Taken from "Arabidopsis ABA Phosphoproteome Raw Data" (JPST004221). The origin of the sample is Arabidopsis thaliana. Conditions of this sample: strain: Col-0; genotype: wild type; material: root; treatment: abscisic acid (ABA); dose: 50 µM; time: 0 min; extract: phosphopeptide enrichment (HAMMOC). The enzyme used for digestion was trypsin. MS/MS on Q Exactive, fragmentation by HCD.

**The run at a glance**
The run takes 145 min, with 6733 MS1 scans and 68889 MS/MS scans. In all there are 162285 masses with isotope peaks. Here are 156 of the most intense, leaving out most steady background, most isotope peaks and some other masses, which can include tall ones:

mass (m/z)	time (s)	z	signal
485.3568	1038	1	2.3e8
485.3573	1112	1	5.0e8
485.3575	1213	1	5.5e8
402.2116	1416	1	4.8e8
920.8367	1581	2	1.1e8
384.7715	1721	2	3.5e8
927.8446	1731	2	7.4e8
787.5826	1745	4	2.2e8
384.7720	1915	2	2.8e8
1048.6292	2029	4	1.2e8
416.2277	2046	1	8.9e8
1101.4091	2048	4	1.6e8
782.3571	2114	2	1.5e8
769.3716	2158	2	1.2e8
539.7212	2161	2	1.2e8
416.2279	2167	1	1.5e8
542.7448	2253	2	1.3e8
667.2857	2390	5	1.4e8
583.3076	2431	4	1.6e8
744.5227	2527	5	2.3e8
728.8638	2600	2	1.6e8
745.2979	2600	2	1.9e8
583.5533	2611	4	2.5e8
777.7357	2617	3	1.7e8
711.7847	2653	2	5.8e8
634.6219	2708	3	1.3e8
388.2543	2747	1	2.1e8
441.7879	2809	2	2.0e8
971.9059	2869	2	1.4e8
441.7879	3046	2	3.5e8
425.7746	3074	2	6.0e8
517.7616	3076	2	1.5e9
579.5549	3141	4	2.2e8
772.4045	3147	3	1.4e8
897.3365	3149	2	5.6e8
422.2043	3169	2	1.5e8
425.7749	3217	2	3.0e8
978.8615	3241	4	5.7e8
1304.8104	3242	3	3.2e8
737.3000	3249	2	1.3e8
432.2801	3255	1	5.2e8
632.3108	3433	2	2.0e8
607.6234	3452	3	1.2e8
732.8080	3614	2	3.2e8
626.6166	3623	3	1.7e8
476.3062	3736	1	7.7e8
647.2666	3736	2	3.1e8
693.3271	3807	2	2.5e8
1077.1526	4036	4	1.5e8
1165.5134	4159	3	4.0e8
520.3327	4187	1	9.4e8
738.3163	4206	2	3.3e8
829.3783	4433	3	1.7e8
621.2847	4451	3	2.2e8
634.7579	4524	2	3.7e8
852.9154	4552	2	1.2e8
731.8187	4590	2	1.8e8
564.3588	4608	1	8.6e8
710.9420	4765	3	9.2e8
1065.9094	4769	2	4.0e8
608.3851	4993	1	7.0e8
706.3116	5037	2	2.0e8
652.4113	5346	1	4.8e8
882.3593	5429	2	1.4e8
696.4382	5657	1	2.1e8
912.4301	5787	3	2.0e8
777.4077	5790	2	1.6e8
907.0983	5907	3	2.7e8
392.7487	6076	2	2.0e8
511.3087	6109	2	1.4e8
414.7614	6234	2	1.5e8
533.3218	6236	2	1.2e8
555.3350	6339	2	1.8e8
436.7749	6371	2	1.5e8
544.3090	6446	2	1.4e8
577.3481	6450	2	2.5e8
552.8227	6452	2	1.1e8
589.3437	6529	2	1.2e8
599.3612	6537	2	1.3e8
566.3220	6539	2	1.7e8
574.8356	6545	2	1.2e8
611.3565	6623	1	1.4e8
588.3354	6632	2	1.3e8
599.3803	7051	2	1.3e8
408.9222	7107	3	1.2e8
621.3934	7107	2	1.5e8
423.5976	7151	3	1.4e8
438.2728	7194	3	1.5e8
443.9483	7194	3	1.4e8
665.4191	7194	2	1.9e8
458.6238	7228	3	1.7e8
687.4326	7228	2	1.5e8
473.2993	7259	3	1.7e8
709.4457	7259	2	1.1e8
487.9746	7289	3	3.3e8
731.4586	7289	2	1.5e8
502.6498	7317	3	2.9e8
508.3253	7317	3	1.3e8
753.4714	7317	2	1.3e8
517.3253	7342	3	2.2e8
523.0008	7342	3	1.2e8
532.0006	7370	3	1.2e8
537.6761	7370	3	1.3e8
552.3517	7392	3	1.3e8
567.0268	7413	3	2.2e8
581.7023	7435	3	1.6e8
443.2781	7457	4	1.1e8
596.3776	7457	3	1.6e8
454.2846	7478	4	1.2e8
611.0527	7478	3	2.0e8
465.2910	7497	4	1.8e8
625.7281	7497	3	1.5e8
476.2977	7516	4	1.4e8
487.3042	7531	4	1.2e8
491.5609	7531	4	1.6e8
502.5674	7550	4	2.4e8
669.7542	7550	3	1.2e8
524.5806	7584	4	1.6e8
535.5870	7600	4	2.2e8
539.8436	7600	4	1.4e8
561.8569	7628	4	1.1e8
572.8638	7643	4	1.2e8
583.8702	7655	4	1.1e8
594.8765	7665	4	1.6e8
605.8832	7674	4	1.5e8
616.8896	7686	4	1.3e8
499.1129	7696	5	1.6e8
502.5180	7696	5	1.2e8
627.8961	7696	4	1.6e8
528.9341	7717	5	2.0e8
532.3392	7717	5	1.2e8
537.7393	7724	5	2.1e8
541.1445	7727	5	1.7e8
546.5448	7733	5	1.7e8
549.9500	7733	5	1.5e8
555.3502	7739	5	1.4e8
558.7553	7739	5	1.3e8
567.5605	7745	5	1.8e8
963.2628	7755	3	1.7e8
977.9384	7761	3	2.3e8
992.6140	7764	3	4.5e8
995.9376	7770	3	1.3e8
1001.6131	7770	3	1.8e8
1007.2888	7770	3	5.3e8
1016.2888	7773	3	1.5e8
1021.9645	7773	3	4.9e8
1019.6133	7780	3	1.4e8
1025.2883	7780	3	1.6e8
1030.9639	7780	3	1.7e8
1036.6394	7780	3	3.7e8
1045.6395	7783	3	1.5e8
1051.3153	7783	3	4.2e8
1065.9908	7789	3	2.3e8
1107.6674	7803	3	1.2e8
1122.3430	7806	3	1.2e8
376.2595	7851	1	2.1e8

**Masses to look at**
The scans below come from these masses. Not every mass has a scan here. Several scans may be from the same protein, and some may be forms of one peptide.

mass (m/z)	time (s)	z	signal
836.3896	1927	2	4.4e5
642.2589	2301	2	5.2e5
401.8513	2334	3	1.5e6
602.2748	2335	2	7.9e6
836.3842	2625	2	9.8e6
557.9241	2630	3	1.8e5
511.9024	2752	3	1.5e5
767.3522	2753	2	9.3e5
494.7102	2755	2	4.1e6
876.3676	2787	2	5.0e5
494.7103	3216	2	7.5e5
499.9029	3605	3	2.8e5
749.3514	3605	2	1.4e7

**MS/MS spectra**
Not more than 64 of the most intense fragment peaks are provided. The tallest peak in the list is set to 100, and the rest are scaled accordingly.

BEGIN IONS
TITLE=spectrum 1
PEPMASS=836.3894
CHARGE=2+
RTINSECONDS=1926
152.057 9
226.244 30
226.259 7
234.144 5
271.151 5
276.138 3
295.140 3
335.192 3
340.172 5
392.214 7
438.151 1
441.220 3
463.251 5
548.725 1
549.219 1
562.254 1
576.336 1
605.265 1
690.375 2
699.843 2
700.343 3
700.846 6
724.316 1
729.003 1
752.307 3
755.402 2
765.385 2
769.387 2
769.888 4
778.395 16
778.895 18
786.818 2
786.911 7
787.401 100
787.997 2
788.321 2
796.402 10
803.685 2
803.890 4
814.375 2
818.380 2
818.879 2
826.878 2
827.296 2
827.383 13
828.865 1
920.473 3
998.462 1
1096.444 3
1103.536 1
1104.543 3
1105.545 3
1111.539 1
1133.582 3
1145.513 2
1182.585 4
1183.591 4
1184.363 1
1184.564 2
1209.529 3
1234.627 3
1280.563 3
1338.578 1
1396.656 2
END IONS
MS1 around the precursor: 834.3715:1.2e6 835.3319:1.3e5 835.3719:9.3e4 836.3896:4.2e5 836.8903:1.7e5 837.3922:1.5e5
Marked peaks: 234.144 -> y2 | 335.192 -> y3 | 392.214 -> y4 | 463.251 -> y5 | 576.336 -> y6 | 690.375 -> y7 | 920.473 -> y9 | 1133.582 -> y12 | 1234.627 -> y13 | 271.151 -> b2 | 438.151 -> b3 | 752.307 -> b7 | 1096.444 -> b10 | 548.725 -> b10^2 | 1209.529 -> b11 | 605.265 -> b11^2 | 1280.563 -> b12 | 340.172 -> b3-H3PO4 | 441.220 -> b4-H3PO4 | 998.462 -> b10-H3PO4 | 1111.539 -> b11-H3PO4 | 1182.585 -> b12-H3PO4 | 724.316 -> a7 | 787.401 -> prec-H3PO4^2 | 827.383 -> prec-H2O^2 | 1183.591 -> b12-H3PO4+i
Leading candidate: RNS[Phospho]TGGVTENLAGTSK, 0.99
Source protein: 187-kDa microtubule-associated protein AIR9 (AIR9, F4IIU4)

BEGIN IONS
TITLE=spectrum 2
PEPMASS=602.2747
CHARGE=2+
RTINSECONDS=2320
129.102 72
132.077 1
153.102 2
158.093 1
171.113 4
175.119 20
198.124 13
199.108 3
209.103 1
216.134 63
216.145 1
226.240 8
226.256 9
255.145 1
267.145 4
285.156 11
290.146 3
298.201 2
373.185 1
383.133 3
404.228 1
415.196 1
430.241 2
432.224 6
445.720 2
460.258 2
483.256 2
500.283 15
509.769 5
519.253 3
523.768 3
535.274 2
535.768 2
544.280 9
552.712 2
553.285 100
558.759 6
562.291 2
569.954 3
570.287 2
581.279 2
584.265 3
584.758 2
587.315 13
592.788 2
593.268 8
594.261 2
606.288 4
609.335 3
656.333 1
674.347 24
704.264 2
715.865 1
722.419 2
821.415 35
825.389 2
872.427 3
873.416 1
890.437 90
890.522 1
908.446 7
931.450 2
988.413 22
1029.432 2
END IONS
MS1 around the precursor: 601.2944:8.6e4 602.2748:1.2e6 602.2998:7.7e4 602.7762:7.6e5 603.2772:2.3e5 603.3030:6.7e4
Marked peaks: 175.119 -> y1 | 290.146 -> y2 | 500.283 -> y4 | 587.315 -> y5 | 674.347 -> y6 | 821.415 -> y7 | 988.413 -> y8 | 558.759 -> y9^2 | 216.134 -> b2 | 383.133 -> b3 | 704.264 -> b6 | 1029.432 -> b9 | 158.093 -> y1-NH3 | 483.256 -> y4-NH3 | 570.287 -> y5-NH3 | 656.333 -> y6-H2O | 890.437 -> y8-H3PO4 | 445.720 -> y8-H3PO4^2 | 509.769 -> y9-H3PO4^2 | 198.124 -> b2-H2O | 199.108 -> b2-NH3 | 285.156 -> b3-H3PO4 | 432.224 -> b4-H3PO4 | 519.253 -> b5-H3PO4 | 606.288 -> b6-H3PO4 | 931.450 -> b9-H3PO4 | 553.285 -> prec-H3PO4^2 | 593.268 -> prec-H2O^2
Leading candidate: SKS[Phospho]FSSPLDR, 0.99
Source protein: 187-kDa microtubule-associated protein AIR9 (AIR9, F4IIU4)

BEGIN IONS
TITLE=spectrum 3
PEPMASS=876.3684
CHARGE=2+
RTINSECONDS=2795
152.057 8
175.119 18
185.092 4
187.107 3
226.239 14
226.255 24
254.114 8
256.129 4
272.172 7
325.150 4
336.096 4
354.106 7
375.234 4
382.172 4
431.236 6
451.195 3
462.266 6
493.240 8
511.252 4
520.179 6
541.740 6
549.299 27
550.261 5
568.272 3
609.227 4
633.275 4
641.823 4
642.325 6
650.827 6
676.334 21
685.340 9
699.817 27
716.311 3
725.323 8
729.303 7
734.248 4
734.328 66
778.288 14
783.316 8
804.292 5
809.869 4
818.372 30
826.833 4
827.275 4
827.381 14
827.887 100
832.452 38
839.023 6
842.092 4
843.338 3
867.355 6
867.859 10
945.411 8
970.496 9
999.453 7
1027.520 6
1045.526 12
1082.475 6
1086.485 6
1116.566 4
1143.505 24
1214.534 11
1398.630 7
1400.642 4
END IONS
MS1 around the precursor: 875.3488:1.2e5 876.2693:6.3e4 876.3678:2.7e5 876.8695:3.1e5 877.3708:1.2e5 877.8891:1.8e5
Marked peaks: 175.119 -> y1 | 375.234 -> y3 | 462.266 -> y4 | 549.299 -> y5 | 832.452 -> y8 | 999.453 -> y9 | 1086.485 -> y10 | 1143.505 -> y11 | 1214.534 -> y12 | 1398.630 -> y14 | 699.817 -> y14^2 | 783.316 -> y15^2 | 826.833 -> y16^2 | 187.107 -> b2 | 354.106 -> b3 | 609.227 -> b6 | 1045.526 -> y11-H3PO4 | 1116.566 -> y12-H3PO4 | 650.827 -> y14-H3PO4^2 | 734.328 -> y15-H3PO4^2 | 256.129 -> b3-H3PO4 | 336.096 -> b3-H2O | 520.179 -> b5-H2O | 511.252 -> b6-H3PO4 | 568.272 -> b7-H3PO4 | 827.381 -> prec-H3PO4^2 | 867.355 -> prec-H2O^2 | 867.859 -> prec-NH3^2 | 185.092 -> int(PS)
Leading candidate: VSS[Phospho]PSAGSS[Phospho]PSVSSSIR, 0.98
Source protein: 187-kDa microtubule-associated protein AIR9 (AIR9, F4IIU4)

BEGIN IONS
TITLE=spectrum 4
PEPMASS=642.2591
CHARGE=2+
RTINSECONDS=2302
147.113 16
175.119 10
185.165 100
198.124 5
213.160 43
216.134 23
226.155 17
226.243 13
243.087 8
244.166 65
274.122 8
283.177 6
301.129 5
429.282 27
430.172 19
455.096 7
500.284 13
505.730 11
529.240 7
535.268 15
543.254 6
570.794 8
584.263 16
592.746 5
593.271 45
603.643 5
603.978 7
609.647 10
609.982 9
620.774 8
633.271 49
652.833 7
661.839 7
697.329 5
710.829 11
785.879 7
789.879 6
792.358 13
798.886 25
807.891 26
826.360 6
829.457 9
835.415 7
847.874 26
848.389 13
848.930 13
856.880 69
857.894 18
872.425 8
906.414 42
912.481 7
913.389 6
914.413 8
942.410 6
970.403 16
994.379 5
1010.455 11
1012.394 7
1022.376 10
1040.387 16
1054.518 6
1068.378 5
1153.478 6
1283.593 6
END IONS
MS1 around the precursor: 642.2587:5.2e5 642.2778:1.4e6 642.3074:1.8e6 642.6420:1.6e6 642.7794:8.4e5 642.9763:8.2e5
Marked peaks: 175.119 -> y1 | 500.284 -> y4 | 1068.378 -> y8 | 216.134 -> b2 | 994.379 -> b8 | 970.403 -> y8-H3PO4 | 198.124 -> b2-H2O | 593.271 -> prec-H3PO4^2
Leading candidate: SKS[Phospho]FSS[Phospho]PLDR, 0.40; alternatively SKS[Phospho]FS[Phospho]SPLDR, 0.25; alternatively SKSFS[Phospho]S[Phospho]PLDR, 0.20
Same sequence; the site is what is uncertain.
Source protein: 187-kDa microtubule-associated protein AIR9 (AIR9, F4IIU4)

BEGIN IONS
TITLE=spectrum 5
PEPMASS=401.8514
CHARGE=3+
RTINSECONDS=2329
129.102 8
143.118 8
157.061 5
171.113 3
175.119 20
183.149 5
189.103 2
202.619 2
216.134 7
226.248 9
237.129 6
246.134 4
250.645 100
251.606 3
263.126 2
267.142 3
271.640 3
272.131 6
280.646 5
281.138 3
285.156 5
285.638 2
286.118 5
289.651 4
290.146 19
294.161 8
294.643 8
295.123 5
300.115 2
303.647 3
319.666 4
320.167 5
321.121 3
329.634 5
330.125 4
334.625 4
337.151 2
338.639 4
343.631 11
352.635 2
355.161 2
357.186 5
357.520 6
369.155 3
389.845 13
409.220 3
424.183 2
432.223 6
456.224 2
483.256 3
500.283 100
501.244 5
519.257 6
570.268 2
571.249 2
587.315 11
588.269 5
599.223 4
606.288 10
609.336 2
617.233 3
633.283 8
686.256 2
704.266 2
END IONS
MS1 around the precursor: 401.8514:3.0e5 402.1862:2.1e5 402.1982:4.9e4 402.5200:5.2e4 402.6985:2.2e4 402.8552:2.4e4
Same neutral mass as scan 2, at another charge and at about the same time. Recurring here: that scan's b2, b6, y1, y2, y4 and y5.
Marked peaks: 175.119 -> y1 | 290.146 -> y2 | 500.283 -> y4 | 250.645 -> y4^2 | 587.315 -> y5 | 294.161 -> y5^2 | 216.134 -> b2 | 617.233 -> b5 | 704.266 -> b6 | 352.635 -> b6^2 | 483.256 -> y4-NH3 | 285.156 -> b3-H3PO4 | 432.223 -> b4-H3PO4 | 519.257 -> b5-H3PO4 | 599.223 -> b5-H2O | 300.115 -> b5-H2O^2 | 606.288 -> b6-H3PO4 | 686.256 -> b6-H2O | 303.647 -> b6-H3PO4^2 | 343.631 -> b6-H2O^2
Leading candidate: SKS[Phospho]FSSPLDR, 0.95
Source protein: 187-kDa microtubule-associated protein AIR9 (AIR9, F4IIU4)

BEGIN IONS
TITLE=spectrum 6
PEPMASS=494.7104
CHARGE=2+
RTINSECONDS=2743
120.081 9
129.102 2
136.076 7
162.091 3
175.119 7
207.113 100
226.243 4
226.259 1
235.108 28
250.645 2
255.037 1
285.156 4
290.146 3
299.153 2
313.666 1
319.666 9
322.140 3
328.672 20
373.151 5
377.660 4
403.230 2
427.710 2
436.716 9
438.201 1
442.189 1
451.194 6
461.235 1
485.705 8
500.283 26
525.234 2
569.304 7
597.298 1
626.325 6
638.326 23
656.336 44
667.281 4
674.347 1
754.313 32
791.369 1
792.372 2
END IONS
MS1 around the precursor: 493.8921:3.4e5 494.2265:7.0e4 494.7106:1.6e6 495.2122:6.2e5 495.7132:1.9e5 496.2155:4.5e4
Relative to scan 5, the neutral mass is about 215.13 Da lighter. The peaks in common include that scan's y1, y2, y4 and y4^2.
Marked peaks: 175.119 -> y1 | 290.146 -> y2 | 403.230 -> y3 | 500.283 -> y4 | 250.645 -> y4^2 | 667.281 -> y5 | 754.313 -> y6 | 377.660 -> y6^2 | 451.194 -> y7^2 | 235.108 -> b2 | 322.140 -> b3 | 569.304 -> y5-H3PO4 | 285.156 -> y5-H3PO4^2 | 656.336 -> y6-H3PO4 | 328.672 -> y6-H3PO4^2 | 442.189 -> y7-H2O^2 | 207.113 -> a2 | 485.705 -> prec-H2O^2 | 255.037 -> int(SS[Phospho]) | 120.081 -> imm(F)
Leading candidate: SFSS[Phospho]PLDR, 0.99
Source protein: 187-kDa microtubule-associated protein AIR9 (AIR9, F4IIU4)

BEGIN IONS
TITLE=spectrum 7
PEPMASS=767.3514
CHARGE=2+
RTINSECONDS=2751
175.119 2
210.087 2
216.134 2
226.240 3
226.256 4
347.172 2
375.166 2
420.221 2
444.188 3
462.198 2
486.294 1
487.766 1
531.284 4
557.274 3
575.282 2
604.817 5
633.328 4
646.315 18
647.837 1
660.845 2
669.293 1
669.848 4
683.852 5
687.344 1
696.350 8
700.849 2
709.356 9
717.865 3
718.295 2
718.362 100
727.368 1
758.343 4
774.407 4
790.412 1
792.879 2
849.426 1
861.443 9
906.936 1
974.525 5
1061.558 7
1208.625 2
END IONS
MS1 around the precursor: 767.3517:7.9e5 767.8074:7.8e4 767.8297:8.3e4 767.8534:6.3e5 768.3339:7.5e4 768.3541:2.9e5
Marked peaks: 175.119 -> y1 | 420.221 -> y4 | 646.315 -> y6 | 774.407 -> y7 | 861.443 -> y8 | 974.525 -> y9 | 487.766 -> y9^2 | 1061.558 -> y10 | 531.284 -> y10^2 | 1208.625 -> y11 | 604.817 -> y11^2 | 633.328 -> y12^2 | 683.852 -> y13^2 | 375.166 -> b4-H3PO4 | 462.198 -> b5-H3PO4 | 575.282 -> b6-H3PO4 | 790.412 -> b8-H3PO4 | 718.362 -> prec-H3PO4^2 | 758.343 -> prec-H2O^2 | 216.134 -> int(SK)
Leading candidate: S[Phospho]TGFSLSKPESSAR, 0.98
Source protein: 187-kDa microtubule-associated protein AIR9 (AIR9, F4IIU4)

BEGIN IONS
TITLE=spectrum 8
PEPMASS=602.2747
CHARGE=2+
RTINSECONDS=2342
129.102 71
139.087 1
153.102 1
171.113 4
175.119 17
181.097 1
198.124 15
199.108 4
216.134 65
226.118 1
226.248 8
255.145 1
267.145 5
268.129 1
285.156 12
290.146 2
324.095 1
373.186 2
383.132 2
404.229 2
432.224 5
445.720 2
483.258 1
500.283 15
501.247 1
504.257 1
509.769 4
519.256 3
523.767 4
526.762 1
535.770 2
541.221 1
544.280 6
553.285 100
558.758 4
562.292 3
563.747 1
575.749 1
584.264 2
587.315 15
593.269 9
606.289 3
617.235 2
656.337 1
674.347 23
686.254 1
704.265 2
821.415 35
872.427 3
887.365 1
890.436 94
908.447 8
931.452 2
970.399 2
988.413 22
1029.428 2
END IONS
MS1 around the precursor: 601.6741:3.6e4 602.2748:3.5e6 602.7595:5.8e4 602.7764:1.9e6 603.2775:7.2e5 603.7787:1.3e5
Same precursor as scan 2 and at about the same time. The peaks in common include scan 2's y1, y2, y4, y5, y6, y7, y8 and y9^2.
Marked peaks: 175.119 -> y1 | 290.146 -> y2 | 500.283 -> y4 | 587.315 -> y5 | 674.347 -> y6 | 821.415 -> y7 | 988.413 -> y8 | 558.758 -> y9^2 | 216.134 -> b2 | 383.132 -> b3 | 617.235 -> b5 | 704.265 -> b6 | 1029.428 -> b9 | 483.258 -> y4-NH3 | 656.337 -> y6-H2O | 890.436 -> y8-H3PO4 | 970.399 -> y8-H2O | 445.720 -> y8-H3PO4^2 | 509.769 -> y9-H3PO4^2 | 198.124 -> b2-H2O | 199.108 -> b2-NH3 | 285.156 -> b3-H3PO4 | 432.224 -> b4-H3PO4 | 519.256 -> b5-H3PO4 | 606.289 -> b6-H3PO4 | 686.254 -> b6-H2O | 931.452 -> b9-H3PO4 | 553.285 -> prec-H3PO4^2 | 593.269 -> prec-H2O^2
Leading candidate: SKS[Phospho]FSSPLDR, 0.99
Source protein: 187-kDa microtubule-associated protein AIR9 (AIR9, F4IIU4)

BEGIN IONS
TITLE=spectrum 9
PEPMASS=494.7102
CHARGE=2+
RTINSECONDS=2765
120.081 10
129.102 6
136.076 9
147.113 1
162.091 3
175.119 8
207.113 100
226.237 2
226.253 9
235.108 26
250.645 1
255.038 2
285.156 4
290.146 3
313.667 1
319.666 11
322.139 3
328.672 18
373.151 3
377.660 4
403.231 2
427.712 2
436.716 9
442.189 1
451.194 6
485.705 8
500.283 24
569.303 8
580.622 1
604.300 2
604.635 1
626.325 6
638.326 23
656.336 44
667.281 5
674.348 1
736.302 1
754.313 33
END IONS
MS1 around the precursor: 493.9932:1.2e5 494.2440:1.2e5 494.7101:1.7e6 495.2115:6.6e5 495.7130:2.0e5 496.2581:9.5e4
The same precursor as scan 6 and at about the same time. The peaks in common include scan 6's y2, y3, y4, y4^2, y5, y6, y6^2 and y7^2.
Marked peaks: 175.119 -> y1 | 290.146 -> y2 | 403.231 -> y3 | 500.283 -> y4 | 250.645 -> y4^2 | 667.281 -> y5 | 754.313 -> y6 | 377.660 -> y6^2 | 451.194 -> y7^2 | 235.108 -> b2 | 322.139 -> b3 | 569.303 -> y5-H3PO4 | 285.156 -> y5-H3PO4^2 | 656.336 -> y6-H3PO4 | 736.302 -> y6-H2O | 328.672 -> y6-H3PO4^2 | 442.189 -> y7-H2O^2 | 207.113 -> a2 | 485.705 -> prec-H2O^2 | 255.038 -> int(SS[Phospho]) | 120.081 -> imm(F)
Leading candidate: SFSS[Phospho]PLDR, 0.99
Source protein: 187-kDa microtubule-associated protein AIR9 (AIR9, F4IIU4)

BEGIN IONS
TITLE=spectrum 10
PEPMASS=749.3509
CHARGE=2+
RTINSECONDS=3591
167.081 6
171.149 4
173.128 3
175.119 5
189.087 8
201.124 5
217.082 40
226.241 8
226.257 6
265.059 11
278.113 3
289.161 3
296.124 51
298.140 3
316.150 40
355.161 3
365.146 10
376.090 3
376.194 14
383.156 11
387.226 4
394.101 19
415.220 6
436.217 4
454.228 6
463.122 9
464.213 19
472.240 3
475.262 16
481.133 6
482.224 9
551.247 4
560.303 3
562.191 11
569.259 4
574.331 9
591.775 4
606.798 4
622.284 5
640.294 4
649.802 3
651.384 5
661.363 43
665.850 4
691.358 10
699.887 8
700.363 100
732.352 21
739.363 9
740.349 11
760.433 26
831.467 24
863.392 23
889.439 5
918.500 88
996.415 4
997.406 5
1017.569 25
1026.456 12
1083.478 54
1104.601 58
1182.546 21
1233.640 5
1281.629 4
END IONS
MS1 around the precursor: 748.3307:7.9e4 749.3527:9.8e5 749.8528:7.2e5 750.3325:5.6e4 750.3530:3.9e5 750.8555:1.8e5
Marked peaks: 175.119 -> y1 | 289.161 -> y2 | 376.194 -> y3 | 475.262 -> y4 | 574.331 -> y5 | 661.363 -> y6 | 760.433 -> y7 | 831.467 -> y8 | 918.500 -> y9 | 1017.569 -> y10 | 1104.601 -> y11 | 1233.640 -> y12 | 665.850 -> y13^2 | 265.059 -> b2 | 394.101 -> b3 | 481.133 -> b4 | 167.081 -> b2-H3PO4 | 296.124 -> b3-H3PO4 | 376.090 -> b3-H2O | 383.156 -> b4-H3PO4 | 463.122 -> b4-H2O | 482.224 -> b5-H3PO4 | 562.191 -> b5-H2O | 569.259 -> b6-H3PO4 | 640.294 -> b7-H3PO4 | 739.363 -> b8-H3PO4 | 700.363 -> prec-H3PO4^2 | 740.349 -> prec-H2O^2 | 189.087 -> int(ES-CO) | 217.082 -> int(ES) | 298.140 -> int(ESV-H2O) | 316.150 -> int(ESV)
Leading candidate: S[Phospho]PESVSAVSVVSNR, 0.99
Source protein: 187-kDa microtubule-associated protein AIR9 (AIR9, F4IIU4)

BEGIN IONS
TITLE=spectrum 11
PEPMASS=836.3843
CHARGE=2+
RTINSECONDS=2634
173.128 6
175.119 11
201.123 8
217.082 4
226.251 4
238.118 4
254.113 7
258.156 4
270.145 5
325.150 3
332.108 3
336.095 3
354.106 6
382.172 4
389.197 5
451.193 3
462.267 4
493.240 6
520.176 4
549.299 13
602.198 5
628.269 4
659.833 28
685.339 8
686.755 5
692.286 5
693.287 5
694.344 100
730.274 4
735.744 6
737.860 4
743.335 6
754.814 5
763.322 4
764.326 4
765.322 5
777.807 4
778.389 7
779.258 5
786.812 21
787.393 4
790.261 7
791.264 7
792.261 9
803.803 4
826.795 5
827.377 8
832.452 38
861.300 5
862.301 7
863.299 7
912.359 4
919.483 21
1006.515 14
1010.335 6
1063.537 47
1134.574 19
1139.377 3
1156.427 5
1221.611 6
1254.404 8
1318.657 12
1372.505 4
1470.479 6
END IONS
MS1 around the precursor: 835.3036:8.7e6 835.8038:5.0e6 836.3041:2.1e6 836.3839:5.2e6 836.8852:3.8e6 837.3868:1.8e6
Relative to scan 3, this peptide measures about 79.97 Da lighter. Recurring here: scan 3's b3, y1, y4, y5 and y8. Shifted by that mass: scan 3's y9 to 919.483, y10 to 1006.515, y11 to 1063.537, y12 to 1134.574, y14 to 1318.657.
Marked peaks: 175.119 -> y1 | 462.267 -> y4 | 549.299 -> y5 | 832.452 -> y8 | 919.483 -> y9 | 1006.515 -> y10 | 1063.537 -> y11 | 1134.574 -> y12 | 1221.611 -> y13 | 1318.657 -> y14 | 659.833 -> y14^2 | 743.335 -> y15^2 | 354.106 -> b3 | 694.344 -> y15-H3PO4^2 | 737.860 -> y16-H3PO4^2 | 336.095 -> b3-H2O | 520.176 -> b5-H2O | 787.393 -> prec-H3PO4^2 | 827.377 -> prec-H2O^2 | 173.128 -> int(SI-CO) | 201.123 -> int(SI)
Leading candidate: VSS[Phospho]PSAGSSPSVSSSIR, 0.99
Source protein: 187-kDa microtubule-associated protein AIR9 (AIR9, F4IIU4)

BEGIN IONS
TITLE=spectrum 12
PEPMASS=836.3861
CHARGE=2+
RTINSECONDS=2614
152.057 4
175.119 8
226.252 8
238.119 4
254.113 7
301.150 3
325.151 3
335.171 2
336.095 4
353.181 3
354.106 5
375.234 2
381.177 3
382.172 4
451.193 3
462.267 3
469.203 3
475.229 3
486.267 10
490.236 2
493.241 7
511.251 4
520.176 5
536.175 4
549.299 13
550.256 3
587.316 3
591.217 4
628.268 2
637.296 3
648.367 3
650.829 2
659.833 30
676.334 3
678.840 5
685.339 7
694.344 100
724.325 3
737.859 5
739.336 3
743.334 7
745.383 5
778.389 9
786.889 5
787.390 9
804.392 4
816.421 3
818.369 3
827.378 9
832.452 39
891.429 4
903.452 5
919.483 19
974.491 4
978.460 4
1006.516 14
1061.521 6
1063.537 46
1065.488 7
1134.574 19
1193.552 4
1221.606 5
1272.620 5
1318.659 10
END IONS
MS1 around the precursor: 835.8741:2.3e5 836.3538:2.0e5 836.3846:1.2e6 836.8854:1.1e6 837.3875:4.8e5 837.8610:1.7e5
The same precursor as scan 11 and at about the same time. The peaks in common include scan 11's y9, y10, y11, y12, y13, y14, y14^2 and y15^2.
Marked peaks: 175.119 -> y1 | 375.234 -> y3 | 462.267 -> y4 | 549.299 -> y5 | 648.367 -> y6 | 832.452 -> y8 | 919.483 -> y9 | 1006.516 -> y10 | 1063.537 -> y11 | 1134.574 -> y12 | 1221.606 -> y13 | 1318.659 -> y14 | 659.833 -> y14^2 | 743.334 -> y15^2 | 354.106 -> b3 | 650.829 -> y14-H2O^2 | 694.344 -> y15-H3PO4^2 | 737.859 -> y16-H3PO4^2 | 336.095 -> b3-H2O | 353.181 -> b4-H3PO4 | 520.176 -> b5-H2O | 511.251 -> b6-H3PO4 | 591.217 -> b6-H2O | 787.390 -> prec-H3PO4^2 | 827.378 -> prec-H2O^2
Leading candidate: VSS[Phospho]PSAGSSPSVSSSIR, 0.99
Source protein: 187-kDa microtubule-associated protein AIR9 (AIR9, F4IIU4)

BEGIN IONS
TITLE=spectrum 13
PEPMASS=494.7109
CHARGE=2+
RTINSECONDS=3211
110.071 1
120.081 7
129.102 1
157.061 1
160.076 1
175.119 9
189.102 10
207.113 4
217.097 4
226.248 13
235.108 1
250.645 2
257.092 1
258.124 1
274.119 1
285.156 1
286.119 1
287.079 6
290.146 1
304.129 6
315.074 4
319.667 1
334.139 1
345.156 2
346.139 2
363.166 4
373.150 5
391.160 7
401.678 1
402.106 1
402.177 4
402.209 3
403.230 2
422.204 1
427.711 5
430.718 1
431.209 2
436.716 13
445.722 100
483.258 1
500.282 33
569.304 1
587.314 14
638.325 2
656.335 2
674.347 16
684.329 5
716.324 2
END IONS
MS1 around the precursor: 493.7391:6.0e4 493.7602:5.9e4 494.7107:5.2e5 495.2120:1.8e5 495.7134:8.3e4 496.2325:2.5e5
Same precursor as scan 6, but 8 min later. A modification may sit on another residue here, which would move the fragments between the two sites. Shared peaks include scan 6's y1, y2, y3, y4 and y4^2.
Marked peaks: 175.119 -> y1 | 290.146 -> y2 | 403.230 -> y3 | 500.282 -> y4 | 250.645 -> y4^2 | 587.314 -> y5 | 674.347 -> y6 | 315.074 -> b2 | 402.106 -> b3 | 483.258 -> y4-NH3 | 569.304 -> y5-H2O | 285.156 -> y5-H2O^2 | 656.335 -> y6-H2O | 402.209 -> y7-H2O^2 | 217.097 -> b2-H3PO4 | 304.129 -> b3-H3PO4 | 391.160 -> b4-H3PO4 | 716.324 -> b7-H3PO4 | 287.079 -> a2 | 445.722 -> prec-H3PO4^2 | 207.113 -> int(FS-CO) | 235.108 -> int(FS) | 120.081 -> imm(F)
Leading candidate: S[Phospho]FSSPLDR, 0.99
Source protein: 187-kDa microtubule-associated protein AIR9 (AIR9, F4IIU4)

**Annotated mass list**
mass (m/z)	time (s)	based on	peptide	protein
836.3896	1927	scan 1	RNS[Phospho]TGGVTENLAGTSK	AIR9
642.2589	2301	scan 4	SKS[Phospho]FSS[Phospho]PLDR (site uncertain)	AIR9
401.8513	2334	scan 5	SKS[Phospho]FSSPLDR	AIR9
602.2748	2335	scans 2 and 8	SKS[Phospho]FSSPLDR	AIR9
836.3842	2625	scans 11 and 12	VSS[Phospho]PSAGSSPSVSSSIR	AIR9
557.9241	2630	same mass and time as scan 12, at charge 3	VSS[Phospho]PSAGSSPSVSSSIR	AIR9
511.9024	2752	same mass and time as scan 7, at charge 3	S[Phospho]TGFSLSKPESSAR	AIR9
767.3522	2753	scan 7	S[Phospho]TGFSLSKPESSAR	AIR9
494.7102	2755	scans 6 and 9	SFSS[Phospho]PLDR	AIR9
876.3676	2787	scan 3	VSS[Phospho]PSAGSS[Phospho]PSVSSSIR	AIR9
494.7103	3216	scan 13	S[Phospho]FSSPLDR	AIR9
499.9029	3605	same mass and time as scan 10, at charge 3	S[Phospho]PESVSAVSVVSNR	AIR9
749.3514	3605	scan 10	S[Phospho]PESVSAVSVVSNR	AIR9

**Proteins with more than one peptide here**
- Scans 1, 2, 3, 4, 5, 6, 7, 8, 9, 10, 11, 12 and 13: 6 peptides of 187-kDa microtubule-associated protein AIR9 (AIR9, F4IIU4). These scans cover residues 33-46, 81-96, 156-169 and 211-237 of its 1708 residues.